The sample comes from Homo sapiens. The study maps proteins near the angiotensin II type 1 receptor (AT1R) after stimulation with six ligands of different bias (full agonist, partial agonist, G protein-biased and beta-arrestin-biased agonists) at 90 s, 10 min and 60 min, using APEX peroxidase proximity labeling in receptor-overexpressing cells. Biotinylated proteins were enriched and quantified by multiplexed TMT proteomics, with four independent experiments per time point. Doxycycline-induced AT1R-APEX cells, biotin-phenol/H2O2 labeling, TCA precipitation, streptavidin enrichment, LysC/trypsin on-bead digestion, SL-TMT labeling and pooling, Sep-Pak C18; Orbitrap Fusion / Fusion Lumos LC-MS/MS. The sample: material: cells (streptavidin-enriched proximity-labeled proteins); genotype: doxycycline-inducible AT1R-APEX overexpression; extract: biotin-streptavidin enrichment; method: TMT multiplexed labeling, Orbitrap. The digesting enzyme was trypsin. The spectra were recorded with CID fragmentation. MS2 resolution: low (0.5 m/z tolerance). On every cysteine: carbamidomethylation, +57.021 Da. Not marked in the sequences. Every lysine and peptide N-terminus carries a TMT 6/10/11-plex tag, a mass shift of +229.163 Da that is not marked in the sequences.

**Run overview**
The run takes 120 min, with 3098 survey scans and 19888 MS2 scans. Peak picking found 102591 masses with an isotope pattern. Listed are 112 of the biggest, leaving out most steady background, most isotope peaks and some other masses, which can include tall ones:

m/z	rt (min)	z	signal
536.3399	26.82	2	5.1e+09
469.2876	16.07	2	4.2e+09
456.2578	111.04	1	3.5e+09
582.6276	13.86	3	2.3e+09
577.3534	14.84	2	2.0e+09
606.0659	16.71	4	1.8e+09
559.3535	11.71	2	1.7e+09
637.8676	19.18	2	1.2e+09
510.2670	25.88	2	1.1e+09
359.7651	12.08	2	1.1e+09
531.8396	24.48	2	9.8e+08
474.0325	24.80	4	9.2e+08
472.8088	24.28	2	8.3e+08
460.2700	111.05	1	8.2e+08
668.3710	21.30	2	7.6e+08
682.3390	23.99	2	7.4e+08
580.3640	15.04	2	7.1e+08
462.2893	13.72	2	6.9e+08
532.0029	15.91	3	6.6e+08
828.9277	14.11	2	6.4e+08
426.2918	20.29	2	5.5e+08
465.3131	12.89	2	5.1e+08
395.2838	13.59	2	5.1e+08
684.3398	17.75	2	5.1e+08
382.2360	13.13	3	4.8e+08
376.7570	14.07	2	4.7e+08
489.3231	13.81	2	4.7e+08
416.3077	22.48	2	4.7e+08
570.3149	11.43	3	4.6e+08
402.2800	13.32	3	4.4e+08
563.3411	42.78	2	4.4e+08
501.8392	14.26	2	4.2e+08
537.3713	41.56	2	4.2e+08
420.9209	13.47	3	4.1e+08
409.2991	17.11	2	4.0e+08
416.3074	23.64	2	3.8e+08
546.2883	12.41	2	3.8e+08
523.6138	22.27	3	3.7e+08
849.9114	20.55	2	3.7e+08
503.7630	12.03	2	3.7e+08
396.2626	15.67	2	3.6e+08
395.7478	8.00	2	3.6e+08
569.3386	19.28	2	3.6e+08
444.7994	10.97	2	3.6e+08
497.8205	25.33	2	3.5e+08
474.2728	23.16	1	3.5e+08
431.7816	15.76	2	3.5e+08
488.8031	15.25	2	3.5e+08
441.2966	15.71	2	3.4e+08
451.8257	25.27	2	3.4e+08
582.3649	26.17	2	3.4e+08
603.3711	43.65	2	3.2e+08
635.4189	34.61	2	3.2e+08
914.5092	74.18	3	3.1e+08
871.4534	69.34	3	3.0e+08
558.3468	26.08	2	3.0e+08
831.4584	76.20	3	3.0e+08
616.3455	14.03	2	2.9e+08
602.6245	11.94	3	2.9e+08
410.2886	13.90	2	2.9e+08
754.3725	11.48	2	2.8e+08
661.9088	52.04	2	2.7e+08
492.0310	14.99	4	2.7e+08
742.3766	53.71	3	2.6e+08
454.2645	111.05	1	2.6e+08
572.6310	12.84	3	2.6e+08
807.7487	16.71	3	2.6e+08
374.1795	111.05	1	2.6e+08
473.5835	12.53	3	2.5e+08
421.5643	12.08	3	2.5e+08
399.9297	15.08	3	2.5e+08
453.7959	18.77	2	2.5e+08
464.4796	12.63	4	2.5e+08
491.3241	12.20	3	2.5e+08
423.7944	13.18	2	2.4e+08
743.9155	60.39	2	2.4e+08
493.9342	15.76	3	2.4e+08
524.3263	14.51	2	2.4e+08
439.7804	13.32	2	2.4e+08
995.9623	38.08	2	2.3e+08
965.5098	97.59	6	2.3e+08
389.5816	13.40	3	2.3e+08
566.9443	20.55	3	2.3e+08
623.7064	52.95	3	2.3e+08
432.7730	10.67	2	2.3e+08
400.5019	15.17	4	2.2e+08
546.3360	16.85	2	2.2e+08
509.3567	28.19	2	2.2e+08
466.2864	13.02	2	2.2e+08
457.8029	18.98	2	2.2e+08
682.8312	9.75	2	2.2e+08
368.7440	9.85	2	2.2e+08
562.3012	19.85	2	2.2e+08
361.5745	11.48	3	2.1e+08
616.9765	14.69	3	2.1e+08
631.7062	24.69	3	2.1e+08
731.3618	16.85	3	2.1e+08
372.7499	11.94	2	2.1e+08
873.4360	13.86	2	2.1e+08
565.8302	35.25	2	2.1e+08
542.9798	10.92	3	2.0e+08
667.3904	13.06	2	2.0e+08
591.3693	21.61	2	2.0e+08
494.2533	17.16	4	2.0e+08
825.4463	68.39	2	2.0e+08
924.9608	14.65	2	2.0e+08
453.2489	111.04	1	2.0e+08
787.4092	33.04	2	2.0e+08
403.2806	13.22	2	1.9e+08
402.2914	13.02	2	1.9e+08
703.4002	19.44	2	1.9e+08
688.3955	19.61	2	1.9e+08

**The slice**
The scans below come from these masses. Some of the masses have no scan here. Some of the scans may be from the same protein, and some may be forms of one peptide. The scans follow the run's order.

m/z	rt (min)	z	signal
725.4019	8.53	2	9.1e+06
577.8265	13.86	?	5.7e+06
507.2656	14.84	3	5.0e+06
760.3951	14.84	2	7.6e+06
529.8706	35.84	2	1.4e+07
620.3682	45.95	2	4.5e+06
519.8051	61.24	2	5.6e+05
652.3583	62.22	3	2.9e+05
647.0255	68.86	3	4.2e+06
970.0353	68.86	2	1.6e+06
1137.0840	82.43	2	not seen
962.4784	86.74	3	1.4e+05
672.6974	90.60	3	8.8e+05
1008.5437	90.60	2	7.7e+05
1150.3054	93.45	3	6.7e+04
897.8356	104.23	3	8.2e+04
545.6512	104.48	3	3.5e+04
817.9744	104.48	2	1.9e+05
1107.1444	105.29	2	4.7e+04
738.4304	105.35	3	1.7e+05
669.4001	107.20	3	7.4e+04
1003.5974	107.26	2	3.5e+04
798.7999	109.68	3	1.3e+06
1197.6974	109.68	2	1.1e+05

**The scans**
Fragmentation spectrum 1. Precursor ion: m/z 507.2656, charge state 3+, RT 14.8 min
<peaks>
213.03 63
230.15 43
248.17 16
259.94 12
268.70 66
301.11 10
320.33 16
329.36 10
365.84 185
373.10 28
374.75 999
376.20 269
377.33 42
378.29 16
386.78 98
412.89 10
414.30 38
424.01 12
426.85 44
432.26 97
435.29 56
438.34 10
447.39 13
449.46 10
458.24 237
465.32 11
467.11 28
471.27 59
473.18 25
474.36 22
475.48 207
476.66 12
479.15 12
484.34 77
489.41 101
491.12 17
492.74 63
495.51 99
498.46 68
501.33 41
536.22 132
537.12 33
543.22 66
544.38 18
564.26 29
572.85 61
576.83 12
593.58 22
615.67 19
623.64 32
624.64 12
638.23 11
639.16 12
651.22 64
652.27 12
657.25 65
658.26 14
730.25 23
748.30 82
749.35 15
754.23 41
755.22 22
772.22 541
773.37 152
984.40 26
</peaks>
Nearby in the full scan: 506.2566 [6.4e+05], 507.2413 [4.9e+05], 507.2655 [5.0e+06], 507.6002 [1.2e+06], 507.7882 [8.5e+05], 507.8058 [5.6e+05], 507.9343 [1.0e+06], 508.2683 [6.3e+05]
Peak annotations:
374.75	y4++
772.22	b5+
376.20	y1+
365.84	y4-H2O++
773.37	b5+ isotope
536.22	y2+
489.41	y6++
386.78	b5++
432.26	y5++
748.30	y4+
268.70	y2++
543.22	b3+
657.25	b4+
651.22	y3+
492.74	b7++
572.85	b8++
435.29	b6++
377.33	y1+ isotope
414.30	b2+
537.12	y2+ isotope
984.40	b7+
730.25	y4-H2O+
544.38	b3+ isotope
749.35	y4+ isotope
658.26	b4+ isotope
652.27	y3+ isotope
Sequences that fit:
* ALENDPDCK	0.99
From: Plastin-1 (PLS1, Q14651)

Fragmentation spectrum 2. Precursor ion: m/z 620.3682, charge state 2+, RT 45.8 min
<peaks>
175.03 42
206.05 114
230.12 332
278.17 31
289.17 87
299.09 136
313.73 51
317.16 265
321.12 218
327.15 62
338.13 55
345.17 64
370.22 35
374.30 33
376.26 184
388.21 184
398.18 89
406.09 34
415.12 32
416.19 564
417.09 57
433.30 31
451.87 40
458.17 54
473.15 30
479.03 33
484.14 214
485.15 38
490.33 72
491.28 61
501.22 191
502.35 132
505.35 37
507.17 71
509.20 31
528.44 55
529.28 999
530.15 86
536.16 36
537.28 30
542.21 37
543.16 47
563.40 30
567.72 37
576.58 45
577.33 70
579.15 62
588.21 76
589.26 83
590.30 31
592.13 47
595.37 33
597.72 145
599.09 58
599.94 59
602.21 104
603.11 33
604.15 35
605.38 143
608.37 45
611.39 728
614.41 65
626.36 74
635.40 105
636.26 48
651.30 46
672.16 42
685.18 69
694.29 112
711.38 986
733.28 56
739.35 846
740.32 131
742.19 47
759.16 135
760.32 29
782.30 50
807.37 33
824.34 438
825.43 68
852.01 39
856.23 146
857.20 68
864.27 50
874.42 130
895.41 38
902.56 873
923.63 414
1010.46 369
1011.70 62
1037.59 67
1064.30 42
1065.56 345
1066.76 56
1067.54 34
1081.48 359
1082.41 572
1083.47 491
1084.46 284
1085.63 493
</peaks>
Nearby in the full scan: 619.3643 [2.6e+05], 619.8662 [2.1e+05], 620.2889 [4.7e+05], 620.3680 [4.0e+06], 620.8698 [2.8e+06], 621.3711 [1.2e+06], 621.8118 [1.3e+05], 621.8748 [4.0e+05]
Peak annotations:
529.28	b3+
711.38	y5+
902.56	b6+
739.35	b5+
611.39	p-H2O++
416.19	b2+
824.34	y6+
923.63	y7+
1065.56	b7+
317.16	b1+
321.12	y2-NH3+
484.14	y3-NH3+
501.22	y3+
388.21	a2+
740.32	b5+ isotope
694.29	y5-NH3+
398.18	b2-H2O+
289.17	a1+
530.15	b3+ isotope
626.36	b4+
825.43	y6+ isotope
1037.59	a7+
417.09	b2+ isotope
1066.76	b7+ isotope
338.13	y2+
608.37	b4-H2O+
175.03	y1+
485.15	y3-NH3+ isotope
807.37	y6-NH3+
Sequences that fit:
* SVLPLYYR	0.99
From: Biotin--protein ligase (HLCS, P50747)

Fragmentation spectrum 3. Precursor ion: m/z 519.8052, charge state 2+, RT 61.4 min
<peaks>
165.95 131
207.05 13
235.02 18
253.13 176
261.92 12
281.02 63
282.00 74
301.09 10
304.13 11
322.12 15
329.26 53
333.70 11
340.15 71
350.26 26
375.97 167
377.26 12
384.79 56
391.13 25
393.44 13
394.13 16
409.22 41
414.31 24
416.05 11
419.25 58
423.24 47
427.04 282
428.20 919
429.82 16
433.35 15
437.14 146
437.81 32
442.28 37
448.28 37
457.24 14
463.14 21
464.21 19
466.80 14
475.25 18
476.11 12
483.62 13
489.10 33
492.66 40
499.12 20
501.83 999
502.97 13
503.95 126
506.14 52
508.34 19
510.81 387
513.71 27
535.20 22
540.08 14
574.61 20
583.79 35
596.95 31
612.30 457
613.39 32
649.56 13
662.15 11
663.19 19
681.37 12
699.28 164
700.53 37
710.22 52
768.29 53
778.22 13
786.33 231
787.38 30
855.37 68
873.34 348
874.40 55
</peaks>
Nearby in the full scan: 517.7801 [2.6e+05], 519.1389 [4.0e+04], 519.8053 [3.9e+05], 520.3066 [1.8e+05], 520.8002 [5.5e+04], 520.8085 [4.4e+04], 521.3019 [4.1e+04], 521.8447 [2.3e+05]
Peak annotations:
612.30	b4+
510.81	p-H2O++
873.34	b7+
427.04	y4+
786.33	b6+
253.13	y2+
699.28	b5+
165.95	y1+
340.15	y3+
855.37	b7-H2O+
874.40	b7+ isotope
329.26	b1+
768.29	b6-H2O+
710.22	y7+
442.28	b2+
613.39	b4+ isotope
787.38	b6+ isotope
414.31	a2+
Sequences that fit:
* VLGLSSSF	0.99
From: Biotin--protein ligase (HLCS, P50747)

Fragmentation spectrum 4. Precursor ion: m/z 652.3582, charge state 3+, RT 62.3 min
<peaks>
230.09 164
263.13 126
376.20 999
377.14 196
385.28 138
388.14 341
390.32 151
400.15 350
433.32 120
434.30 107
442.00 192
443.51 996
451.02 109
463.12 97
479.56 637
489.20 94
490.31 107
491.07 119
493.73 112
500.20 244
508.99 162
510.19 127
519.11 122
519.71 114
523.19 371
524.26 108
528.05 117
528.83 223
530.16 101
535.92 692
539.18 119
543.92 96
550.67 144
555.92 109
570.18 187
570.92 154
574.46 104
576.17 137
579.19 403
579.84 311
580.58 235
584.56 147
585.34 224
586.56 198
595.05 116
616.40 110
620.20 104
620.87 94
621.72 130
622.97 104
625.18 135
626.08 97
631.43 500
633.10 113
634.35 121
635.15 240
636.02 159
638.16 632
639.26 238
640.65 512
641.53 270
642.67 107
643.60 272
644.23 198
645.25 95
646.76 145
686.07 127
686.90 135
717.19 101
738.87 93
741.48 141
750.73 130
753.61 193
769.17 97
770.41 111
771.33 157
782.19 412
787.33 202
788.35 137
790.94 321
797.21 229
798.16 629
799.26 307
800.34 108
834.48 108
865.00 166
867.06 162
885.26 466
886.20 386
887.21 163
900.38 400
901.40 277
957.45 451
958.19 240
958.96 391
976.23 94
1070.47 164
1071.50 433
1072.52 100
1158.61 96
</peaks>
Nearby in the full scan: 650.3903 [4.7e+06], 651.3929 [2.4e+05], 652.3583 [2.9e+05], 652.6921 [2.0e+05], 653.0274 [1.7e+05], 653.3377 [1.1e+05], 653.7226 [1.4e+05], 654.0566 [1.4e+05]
Peak annotations:
376.20	y1+
535.92	b8++
479.56	b7++
638.16	y3+
798.16	y4+
885.26	y5+
957.45	b7+
579.19	b9++
900.38	b6+
523.19	y2+
799.26	y4+ isotope
901.40	b6+ isotope
635.15	y9++
639.26	y3+ isotope
585.34	b3+
787.33	b5+
377.14	y1+ isotope
1070.47	b8+
528.05	y7++
524.26	y2+ isotope
620.20	y3-H2O+
Sequences that fit:
* EILTTLGLSCDM[+15.9949]K	0.99
From: Biotin--protein ligase (HLCS, P50747)

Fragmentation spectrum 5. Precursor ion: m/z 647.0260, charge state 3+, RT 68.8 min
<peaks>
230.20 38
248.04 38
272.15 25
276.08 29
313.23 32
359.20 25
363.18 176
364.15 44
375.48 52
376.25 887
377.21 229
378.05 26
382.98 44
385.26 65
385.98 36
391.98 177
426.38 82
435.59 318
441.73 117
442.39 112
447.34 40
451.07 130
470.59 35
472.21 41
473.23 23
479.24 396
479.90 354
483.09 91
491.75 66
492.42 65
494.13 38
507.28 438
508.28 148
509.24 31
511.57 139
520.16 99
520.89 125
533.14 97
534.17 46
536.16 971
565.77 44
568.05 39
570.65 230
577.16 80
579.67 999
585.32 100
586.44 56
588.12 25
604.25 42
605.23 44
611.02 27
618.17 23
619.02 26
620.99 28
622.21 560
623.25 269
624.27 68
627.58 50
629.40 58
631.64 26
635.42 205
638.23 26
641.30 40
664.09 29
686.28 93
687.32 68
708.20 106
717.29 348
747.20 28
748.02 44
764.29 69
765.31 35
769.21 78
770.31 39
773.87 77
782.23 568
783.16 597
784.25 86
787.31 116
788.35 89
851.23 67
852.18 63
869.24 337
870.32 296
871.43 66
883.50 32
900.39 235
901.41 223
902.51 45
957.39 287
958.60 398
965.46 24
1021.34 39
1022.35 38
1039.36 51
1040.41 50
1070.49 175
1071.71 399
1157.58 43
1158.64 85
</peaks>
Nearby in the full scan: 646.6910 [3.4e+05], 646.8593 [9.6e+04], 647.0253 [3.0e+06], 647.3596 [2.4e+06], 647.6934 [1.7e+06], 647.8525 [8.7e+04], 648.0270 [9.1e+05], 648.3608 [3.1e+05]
Compared with scan 4, this peptide measures about 16.00 Da lighter. Shared peaks include scan 4's b5+, b6+, b7+, b7++, b8+, b8++, b9++ and y1+. Moved by the same mass, divided by the ion's charge: scan 4's y2+ to 507.28, y3+ to 622.21, y4+ to 782.23, y5+ to 869.24, y7++ to 520.16.
Peak annotations:
579.67	b9++
536.16	b8++
376.25	y1+
782.23	y4+
622.21	y3+
507.28	y2+
479.24	b7++
717.29	b11++
869.24	y5+
435.59	y5++
957.39	b7+
623.25	y3+ isotope
900.39	b6+
377.21	y1+ isotope
1070.49	b8+
508.28	y2+ isotope
511.57	y7-NH3++ or y7-H2O++
451.07	b6++
441.73	b6-H2O++
787.31	b5+
585.32	b3+
520.16	y7++
686.28	b4+
483.09	y6-NH3++ or y6-H2O++
577.16	y8++
851.23	y5-H2O+
491.75	y6++
1039.36	y7+
605.23	y3-NH3+
1157.58	b9+
472.21	b2+
Sequences that fit:
* EILTTLGLSCDMK	0.99
From: Biotin--protein ligase (HLCS, P50747)

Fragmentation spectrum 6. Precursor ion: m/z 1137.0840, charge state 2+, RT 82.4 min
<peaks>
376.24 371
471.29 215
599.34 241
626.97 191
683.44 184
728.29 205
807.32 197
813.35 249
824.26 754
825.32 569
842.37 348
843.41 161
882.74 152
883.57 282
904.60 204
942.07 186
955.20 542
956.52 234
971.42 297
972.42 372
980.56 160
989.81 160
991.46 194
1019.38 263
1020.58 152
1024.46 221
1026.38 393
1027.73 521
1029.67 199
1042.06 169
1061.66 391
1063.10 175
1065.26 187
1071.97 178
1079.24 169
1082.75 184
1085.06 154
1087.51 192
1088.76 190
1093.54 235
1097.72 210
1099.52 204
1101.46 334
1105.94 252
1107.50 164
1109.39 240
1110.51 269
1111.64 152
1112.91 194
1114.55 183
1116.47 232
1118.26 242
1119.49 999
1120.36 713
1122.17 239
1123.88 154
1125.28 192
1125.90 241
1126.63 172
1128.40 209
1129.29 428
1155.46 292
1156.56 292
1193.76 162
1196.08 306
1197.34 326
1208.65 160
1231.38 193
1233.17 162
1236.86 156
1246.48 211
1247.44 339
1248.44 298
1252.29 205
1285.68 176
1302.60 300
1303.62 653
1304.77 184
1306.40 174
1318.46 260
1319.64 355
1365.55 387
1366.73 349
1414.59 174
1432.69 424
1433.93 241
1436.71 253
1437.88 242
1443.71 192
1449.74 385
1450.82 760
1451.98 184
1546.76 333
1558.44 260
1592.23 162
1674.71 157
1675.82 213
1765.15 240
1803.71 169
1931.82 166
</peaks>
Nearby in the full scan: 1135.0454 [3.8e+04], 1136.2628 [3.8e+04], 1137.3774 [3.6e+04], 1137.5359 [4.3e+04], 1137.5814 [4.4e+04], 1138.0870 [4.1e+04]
Peak annotations:
824.26	y6+
1026.38	b7+
1449.74	b10+
842.37	b5+
1247.44	y9+
1546.76	b11+
1302.60	b9+
1248.44	y9+ isotope
971.42	y7+
1155.46	b8+
1318.46	y10+
599.34	b3+
471.29	b2+
728.29	b4+
807.32	y6-NH3+
1414.59	y11-NH3+
843.41	b5+ isotope
1674.71	y13+
Sequences that fit:
* LQQENLAEFFPQNYFR	0.99
From: Telomere length regulation protein TEL2 homolog (TELO2, Q9Y4R8)

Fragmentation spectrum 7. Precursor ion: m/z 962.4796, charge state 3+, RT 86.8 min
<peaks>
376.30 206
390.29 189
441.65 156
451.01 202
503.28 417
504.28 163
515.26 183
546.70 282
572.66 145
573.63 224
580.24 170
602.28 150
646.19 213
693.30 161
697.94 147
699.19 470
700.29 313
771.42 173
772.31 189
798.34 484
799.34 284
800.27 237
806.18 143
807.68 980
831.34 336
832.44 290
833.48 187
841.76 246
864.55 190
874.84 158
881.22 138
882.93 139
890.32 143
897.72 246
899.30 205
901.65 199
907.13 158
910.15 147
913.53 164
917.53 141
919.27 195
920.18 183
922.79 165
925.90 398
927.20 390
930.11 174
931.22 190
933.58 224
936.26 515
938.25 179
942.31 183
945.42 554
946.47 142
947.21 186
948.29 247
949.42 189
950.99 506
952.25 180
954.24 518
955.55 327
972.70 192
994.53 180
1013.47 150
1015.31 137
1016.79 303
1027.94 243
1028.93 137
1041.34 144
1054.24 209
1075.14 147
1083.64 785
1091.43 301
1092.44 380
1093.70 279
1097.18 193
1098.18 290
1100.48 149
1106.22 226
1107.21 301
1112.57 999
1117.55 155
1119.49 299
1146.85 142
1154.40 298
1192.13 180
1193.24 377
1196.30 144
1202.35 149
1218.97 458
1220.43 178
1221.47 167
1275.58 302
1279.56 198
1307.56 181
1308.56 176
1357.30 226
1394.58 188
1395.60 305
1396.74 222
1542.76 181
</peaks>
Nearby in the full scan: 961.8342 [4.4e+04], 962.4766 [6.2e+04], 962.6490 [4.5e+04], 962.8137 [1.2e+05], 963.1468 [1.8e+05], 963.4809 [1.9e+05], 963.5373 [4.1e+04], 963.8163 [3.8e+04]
Peak annotations:
954.24	y7+
798.34	b5+
699.19	b4+
503.28	b2+
1091.43	y8+
799.34	b5+ isotope
899.30	b6+
451.01	y3+
1097.18	b17++
1394.58	y11+
1307.56	y10+
1192.13	y20++
1220.43	y9+
1308.56	y10+ isotope
771.42	y12++
580.24	y4+
1221.47	y9+ isotope
504.28	b2+ isotope
693.30	y5+
1013.47	b7+
697.94	y11++
Sequences that fit:
* CIPVVTNMEAFSSEHFNLEIYR	0.99
From: Biotin--protein ligase (HLCS, P50747)

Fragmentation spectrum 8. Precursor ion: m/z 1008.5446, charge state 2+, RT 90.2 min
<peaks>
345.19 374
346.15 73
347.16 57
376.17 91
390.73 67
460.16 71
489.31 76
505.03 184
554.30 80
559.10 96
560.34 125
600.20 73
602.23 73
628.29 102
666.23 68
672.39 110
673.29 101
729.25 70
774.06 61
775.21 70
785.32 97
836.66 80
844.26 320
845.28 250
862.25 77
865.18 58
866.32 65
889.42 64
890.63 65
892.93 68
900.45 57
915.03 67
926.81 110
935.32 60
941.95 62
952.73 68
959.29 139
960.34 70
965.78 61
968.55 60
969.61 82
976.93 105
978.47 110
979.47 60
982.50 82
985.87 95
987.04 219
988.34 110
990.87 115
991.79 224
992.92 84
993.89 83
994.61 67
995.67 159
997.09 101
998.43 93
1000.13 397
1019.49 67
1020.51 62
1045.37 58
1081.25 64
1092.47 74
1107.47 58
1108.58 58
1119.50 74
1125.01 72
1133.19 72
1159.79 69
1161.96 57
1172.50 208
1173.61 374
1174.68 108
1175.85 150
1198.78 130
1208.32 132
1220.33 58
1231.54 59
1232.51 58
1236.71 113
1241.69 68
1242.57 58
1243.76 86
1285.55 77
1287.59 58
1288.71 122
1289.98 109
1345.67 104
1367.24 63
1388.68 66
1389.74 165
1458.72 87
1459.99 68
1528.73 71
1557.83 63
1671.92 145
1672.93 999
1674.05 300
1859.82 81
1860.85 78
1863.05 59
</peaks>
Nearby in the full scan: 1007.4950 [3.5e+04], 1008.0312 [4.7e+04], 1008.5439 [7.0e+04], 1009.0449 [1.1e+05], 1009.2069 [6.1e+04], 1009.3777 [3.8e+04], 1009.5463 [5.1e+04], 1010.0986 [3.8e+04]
Peak annotations:
345.19	b1+
844.26	b5+
1172.50	y10+
1671.92	y14+
672.39	y6+
628.29	b3+
785.32	y7+
559.10	y5+
600.20	a3+
460.16	y4+
1528.73	a11+
729.25	b4+
1388.68	y12+
1557.83	y13-NH3+
1231.54	b8+
1287.59	y11+
Sequences that fit:
* DPWTDNCLLLVIATR	0.99
From: Biotin--protein ligase (HLCS, P50747)

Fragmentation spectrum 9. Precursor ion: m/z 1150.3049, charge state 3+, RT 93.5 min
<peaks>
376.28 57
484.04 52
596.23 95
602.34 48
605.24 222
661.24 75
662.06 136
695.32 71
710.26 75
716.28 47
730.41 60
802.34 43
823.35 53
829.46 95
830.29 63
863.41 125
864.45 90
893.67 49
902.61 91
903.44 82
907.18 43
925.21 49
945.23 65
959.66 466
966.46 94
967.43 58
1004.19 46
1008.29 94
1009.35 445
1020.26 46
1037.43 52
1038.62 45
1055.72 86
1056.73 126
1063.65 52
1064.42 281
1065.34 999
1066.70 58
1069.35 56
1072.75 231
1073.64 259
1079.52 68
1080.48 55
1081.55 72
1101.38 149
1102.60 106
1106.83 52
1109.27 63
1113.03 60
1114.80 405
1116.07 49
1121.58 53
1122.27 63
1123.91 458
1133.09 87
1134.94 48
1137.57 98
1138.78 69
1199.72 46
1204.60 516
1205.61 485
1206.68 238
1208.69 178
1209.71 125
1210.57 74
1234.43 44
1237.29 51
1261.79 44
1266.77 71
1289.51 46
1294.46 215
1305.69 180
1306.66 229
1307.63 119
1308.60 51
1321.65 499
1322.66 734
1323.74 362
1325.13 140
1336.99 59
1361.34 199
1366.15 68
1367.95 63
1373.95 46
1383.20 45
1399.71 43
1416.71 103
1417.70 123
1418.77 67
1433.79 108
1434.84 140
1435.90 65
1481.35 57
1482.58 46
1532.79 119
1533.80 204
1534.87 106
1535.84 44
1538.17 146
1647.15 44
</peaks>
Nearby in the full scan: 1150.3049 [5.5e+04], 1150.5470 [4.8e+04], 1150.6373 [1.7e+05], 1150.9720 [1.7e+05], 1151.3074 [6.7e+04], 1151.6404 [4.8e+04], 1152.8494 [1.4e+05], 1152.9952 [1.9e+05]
Peak annotations:
1204.60	y8+
1321.65	b9+
1205.61	y8+ isotope
1072.75	b17++
605.24	b8++
1305.69	y9+
1208.69	b8+
863.41	y5+
1209.71	b8+ isotope
1532.79	y11+
1433.79	y10+
1416.71	y10-NH3+
829.46	b5+
966.46	b6+
902.61	b14++
864.45	y5+ isotope
1055.72	y17-H2O++
1079.52	b7+
830.29	b5+ isotope
730.41	b4+
376.28	y1+
1080.48	b7+ isotope
Sequences that fit:
* VLCQVHLELPPSSNIVQTPEDFNLLK	0.99
From: Biotin--protein ligase (HLCS, P50747)

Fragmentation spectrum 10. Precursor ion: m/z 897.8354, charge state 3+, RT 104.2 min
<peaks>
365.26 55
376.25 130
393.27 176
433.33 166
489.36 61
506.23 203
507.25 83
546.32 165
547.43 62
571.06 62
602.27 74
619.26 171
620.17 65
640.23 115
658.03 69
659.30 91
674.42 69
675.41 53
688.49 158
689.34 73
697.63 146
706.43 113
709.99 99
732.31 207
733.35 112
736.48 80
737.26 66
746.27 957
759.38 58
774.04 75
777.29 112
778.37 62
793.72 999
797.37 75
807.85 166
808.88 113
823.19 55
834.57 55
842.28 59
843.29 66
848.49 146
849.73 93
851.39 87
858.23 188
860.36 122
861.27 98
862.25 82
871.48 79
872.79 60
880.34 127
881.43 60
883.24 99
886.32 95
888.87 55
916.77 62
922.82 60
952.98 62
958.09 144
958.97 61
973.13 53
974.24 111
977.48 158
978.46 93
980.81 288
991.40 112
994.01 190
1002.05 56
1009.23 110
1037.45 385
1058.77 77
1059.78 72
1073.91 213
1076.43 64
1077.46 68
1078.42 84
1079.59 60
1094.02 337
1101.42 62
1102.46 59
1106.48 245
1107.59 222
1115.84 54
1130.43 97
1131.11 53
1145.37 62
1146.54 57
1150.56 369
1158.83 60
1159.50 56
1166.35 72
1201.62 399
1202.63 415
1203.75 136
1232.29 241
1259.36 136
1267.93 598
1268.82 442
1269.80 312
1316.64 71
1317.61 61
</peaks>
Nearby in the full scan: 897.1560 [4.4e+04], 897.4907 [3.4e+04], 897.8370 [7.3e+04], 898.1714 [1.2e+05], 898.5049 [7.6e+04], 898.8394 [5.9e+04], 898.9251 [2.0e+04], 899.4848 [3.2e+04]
Peak annotations:
793.72	y11++
746.27	b11++
1201.62	y8+
1037.45	y16++
1150.56	y18++
1094.02	y17++
1106.48	b8+
732.31	y4+
506.23	b2+
994.01	y15++
858.23	y12++
393.27	b1+
619.26	b3+
433.33	y2+
546.32	y3+
977.48	b7+
688.49	b10++
848.49	b6+
958.09	y14++
376.25	y1+
860.36	y5+
706.43	b4+
733.35	y4+ isotope
777.29	b5+
991.40	y6+
978.46	b7+ isotope
659.30	y9++
851.39	b13++
507.25	b2+ isotope
1316.64	y9+
620.17	b3+ isotope
778.37	b5+ isotope
547.43	y3+ isotope
1317.61	y9+ isotope
759.38	b5-H2O+
365.26	a1+
Sequences that fit:
* YLLSAAEEIRDPLMQWLGK	0.99
From: Biotin--protein ligase (HLCS, P50747)

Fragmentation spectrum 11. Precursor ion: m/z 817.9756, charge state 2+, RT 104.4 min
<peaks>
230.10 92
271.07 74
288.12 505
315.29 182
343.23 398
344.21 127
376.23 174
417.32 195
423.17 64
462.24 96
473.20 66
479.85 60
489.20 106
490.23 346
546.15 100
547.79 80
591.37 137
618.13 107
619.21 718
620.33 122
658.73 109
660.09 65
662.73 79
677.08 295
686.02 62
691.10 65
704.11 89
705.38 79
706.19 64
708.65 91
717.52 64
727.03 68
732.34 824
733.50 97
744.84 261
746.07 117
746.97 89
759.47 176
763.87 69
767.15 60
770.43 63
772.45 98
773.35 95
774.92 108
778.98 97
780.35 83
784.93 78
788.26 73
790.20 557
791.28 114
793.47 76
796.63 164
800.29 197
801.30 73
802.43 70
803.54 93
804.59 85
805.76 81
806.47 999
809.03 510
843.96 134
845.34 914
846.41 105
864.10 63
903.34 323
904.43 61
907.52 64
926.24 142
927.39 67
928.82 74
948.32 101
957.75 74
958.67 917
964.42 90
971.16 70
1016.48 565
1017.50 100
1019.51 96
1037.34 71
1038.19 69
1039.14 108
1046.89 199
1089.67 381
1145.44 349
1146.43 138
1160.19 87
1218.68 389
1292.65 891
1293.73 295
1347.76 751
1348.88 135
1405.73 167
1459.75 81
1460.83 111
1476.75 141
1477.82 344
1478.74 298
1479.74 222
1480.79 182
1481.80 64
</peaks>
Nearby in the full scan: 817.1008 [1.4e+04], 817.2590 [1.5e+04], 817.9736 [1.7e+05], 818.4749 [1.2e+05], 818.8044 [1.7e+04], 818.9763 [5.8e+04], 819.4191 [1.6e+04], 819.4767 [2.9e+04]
Peak annotations:
958.67	b6+
845.34	b5+
1292.65	y10+
732.34	b4+
1347.76	b9+
619.21	b3+
1016.48	y8+
790.20	y6+
809.03	p-H2O++
288.12	y2+
343.23	b1+
1218.68	b8+
1089.67	b7+
1145.44	y9+
490.23	b2+
903.34	y7+
1293.73	y10+ isotope
677.08	y5+
417.32	y3+
315.29	a1+
1146.43	y9+ isotope
591.37	a3+
1348.88	b9+ isotope
620.33	b3+ isotope
791.28	y6+ isotope
1460.83	b10+
846.41	b5+ isotope
1017.50	y8+ isotope
546.15	y4+
733.50	b4+ isotope
462.24	a2+
271.07	y2-NH3+
473.20	b2-NH3+
660.09	y5-NH3+
904.43	y7+ isotope
Sequences that fit:
* LFELILMEEIR	0.99
From: RAC-beta serine/threonine-protein kinase (AKT2, P31751) (or a close relative)

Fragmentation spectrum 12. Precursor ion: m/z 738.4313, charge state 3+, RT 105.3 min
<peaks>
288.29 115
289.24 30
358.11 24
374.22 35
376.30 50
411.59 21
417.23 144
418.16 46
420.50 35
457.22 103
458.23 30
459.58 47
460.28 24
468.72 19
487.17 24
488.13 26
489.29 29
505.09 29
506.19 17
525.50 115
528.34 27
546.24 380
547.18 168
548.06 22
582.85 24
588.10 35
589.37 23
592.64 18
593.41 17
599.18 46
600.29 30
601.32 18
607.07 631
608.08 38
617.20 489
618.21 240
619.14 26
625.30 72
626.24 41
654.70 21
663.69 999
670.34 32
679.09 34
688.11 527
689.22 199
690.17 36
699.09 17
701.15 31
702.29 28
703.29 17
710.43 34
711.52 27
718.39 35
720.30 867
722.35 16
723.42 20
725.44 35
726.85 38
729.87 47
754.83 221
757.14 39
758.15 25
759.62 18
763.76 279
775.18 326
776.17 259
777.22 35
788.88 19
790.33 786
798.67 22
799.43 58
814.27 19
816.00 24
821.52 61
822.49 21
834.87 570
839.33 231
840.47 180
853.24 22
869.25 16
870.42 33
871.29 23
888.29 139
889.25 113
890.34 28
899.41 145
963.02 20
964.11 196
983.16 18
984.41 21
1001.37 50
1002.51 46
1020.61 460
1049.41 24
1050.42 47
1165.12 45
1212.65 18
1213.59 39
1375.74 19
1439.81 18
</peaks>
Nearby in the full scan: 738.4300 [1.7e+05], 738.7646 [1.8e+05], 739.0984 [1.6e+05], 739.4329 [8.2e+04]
Peak annotations:
663.69	b10++
720.30	b11++ or b5-H2O+
607.07	b9++
834.87	b14++
688.11	y6+ or y12++
617.20	y5+
546.24	y4+
775.18	y7+
763.76	b12++
618.21	y5+ isotope
839.33	b6+
754.83	b12-H2O++ or b12-NH3++
547.18	y4+ isotope
899.41	b15++
417.23	y3+
888.29	y8+
525.50	b8++
288.29	y2+
457.22	b2+
625.30	b4+
1001.37	y9+
599.18	y5-H2O+
418.16	y3+ isotope
458.23	b2+ isotope
582.85	y10++
1049.41	b8+
358.11	b1+
1212.65	b9+
Sequences that fit:
* QVPALTPLYLLSAAEEIR	0.99
From: Biotin--protein ligase (HLCS, P50747)

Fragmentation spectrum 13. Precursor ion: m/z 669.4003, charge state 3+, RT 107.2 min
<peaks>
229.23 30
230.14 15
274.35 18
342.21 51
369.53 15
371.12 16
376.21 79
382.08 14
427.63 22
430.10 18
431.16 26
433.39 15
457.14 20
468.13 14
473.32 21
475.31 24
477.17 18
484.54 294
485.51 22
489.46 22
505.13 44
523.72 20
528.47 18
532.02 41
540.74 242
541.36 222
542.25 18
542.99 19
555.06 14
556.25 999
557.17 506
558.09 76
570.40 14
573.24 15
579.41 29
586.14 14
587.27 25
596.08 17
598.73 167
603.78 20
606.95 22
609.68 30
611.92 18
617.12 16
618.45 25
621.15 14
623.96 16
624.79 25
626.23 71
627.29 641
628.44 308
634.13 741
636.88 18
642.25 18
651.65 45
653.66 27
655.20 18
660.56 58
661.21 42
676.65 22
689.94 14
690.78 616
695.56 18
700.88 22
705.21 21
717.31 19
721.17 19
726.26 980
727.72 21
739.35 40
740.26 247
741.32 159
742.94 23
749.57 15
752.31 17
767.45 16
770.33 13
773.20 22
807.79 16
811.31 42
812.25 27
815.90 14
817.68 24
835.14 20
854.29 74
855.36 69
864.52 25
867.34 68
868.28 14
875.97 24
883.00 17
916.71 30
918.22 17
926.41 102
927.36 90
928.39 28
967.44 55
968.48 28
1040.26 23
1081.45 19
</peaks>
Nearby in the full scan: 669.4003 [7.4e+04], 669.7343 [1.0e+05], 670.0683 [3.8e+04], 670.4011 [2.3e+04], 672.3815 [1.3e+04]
Peak annotations:
556.25	y5+
726.26	b12++
634.13	y12++ or b10++
627.29	y6+
690.78	y13++ or b11++
628.44	y6+ isotope
740.26	y7+
540.74	b8++
598.73	b9++
926.41	y9+
854.29	b6+
626.23	b4+
967.44	b7+
811.31	y8+
739.35	b5+
968.48	b7+ isotope
812.25	y8+ isotope
Sequences that fit:
* SLPVLDLIDAIAPNAVR	0.99
From: Plastin-1 (PLS1, Q14651)

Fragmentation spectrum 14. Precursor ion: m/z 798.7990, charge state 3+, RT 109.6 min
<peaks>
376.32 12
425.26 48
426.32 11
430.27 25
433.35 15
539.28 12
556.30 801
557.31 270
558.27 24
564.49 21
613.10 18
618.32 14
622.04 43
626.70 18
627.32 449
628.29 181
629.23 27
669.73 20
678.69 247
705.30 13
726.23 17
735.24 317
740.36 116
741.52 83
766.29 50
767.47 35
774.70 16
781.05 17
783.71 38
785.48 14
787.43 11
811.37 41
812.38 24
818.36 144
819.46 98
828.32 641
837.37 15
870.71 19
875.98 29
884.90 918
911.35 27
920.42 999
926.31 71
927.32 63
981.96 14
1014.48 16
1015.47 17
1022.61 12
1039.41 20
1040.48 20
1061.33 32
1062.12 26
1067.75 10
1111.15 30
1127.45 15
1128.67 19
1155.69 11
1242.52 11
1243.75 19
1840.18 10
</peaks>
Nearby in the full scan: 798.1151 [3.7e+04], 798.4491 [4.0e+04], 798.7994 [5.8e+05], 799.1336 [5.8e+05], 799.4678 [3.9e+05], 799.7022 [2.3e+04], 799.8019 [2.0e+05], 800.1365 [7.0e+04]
Compared with scan 13, the neutral mass is about 388.20 Da heavier. Shared peaks include that scan's y5+, y6+, y7+, y8+ and y9+. Moved by the same mass, divided by the ion's charge: scan 13's b4+ to 1014.48 (b8+ here), b8++ to 735.24 (b12++ here), b12++ to 920.42 (b16++ here).
Peak annotations:
920.42	b16++
884.90	b15++
556.30	y5+
828.32	b14++
627.32	y6+
735.24	b12++
557.31	y5+ isotope
678.69	b11++
628.29	y6+ isotope
818.36	b6+
740.36	y7+
819.46	b6+ isotope
926.31	y9+
622.04	b10++
811.37	y8+
1061.33	b19++
430.27	b2+
812.38	y8+ isotope
564.49	b9++
1014.48	b8+
618.32	b4+
705.30	b5+
Sequences that fit:
* SISTSLPVLDLIDAIAPNAVR	0.99
From: Plastin-1 (PLS1, Q14651)

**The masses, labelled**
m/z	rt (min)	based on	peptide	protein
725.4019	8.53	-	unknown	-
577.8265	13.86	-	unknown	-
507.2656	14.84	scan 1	ALENDPDCK	PLS1
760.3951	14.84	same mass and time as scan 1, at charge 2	ALENDPDCK	PLS1
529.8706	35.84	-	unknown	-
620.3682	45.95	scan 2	SVLPLYYR	HLCS
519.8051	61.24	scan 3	VLGLSSSF	HLCS
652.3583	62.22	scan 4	EILTTLGLSCDM[+15.9949]K	HLCS
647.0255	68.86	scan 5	EILTTLGLSCDMK	HLCS
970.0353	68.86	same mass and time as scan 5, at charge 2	EILTTLGLSCDMK	HLCS
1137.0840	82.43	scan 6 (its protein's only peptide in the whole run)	LQQENLAEFFPQNYFR	TELO2 (rests on one peptide)
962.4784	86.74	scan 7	CIPVVTNMEAFSSEHFNLEIYR	HLCS
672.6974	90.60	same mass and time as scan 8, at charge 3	DPWTDNCLLLVIATR	HLCS
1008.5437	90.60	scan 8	DPWTDNCLLLVIATR	HLCS
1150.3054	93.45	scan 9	VLCQVHLELPPSSNIVQTPEDFNLLK	HLCS
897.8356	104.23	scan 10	YLLSAAEEIRDPLMQWLGK	HLCS
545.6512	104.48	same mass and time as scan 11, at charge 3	LFELILMEEIR	AKT2 (or a close relative)
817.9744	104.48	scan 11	LFELILMEEIR	AKT2 (or a close relative)
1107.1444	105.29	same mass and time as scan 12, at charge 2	QVPALTPLYLLSAAEEIR	HLCS
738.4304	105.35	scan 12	QVPALTPLYLLSAAEEIR	HLCS
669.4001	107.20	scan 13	SLPVLDLIDAIAPNAVR	PLS1
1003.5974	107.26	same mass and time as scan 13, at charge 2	SLPVLDLIDAIAPNAVR	PLS1
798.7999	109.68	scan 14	SISTSLPVLDLIDAIAPNAVR	PLS1
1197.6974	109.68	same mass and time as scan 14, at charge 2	SISTSLPVLDLIDAIAPNAVR	PLS1

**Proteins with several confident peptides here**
- Scans 1, 13 and 14: 3 peptides of Plastin-1 (PLS1, Q14651). These scans cover residues 135-143 and 546-566 of its 629 residues.
- Scans 2, 3, 4, 5, 7, 8, 9, 10 and 12: 8 peptides of Biotin--protein ligase (HLCS, P50747). These scans cover residues 208-222, 243-250, 329-354, 366-405, 436-457 and 658-665 of its 726 residues.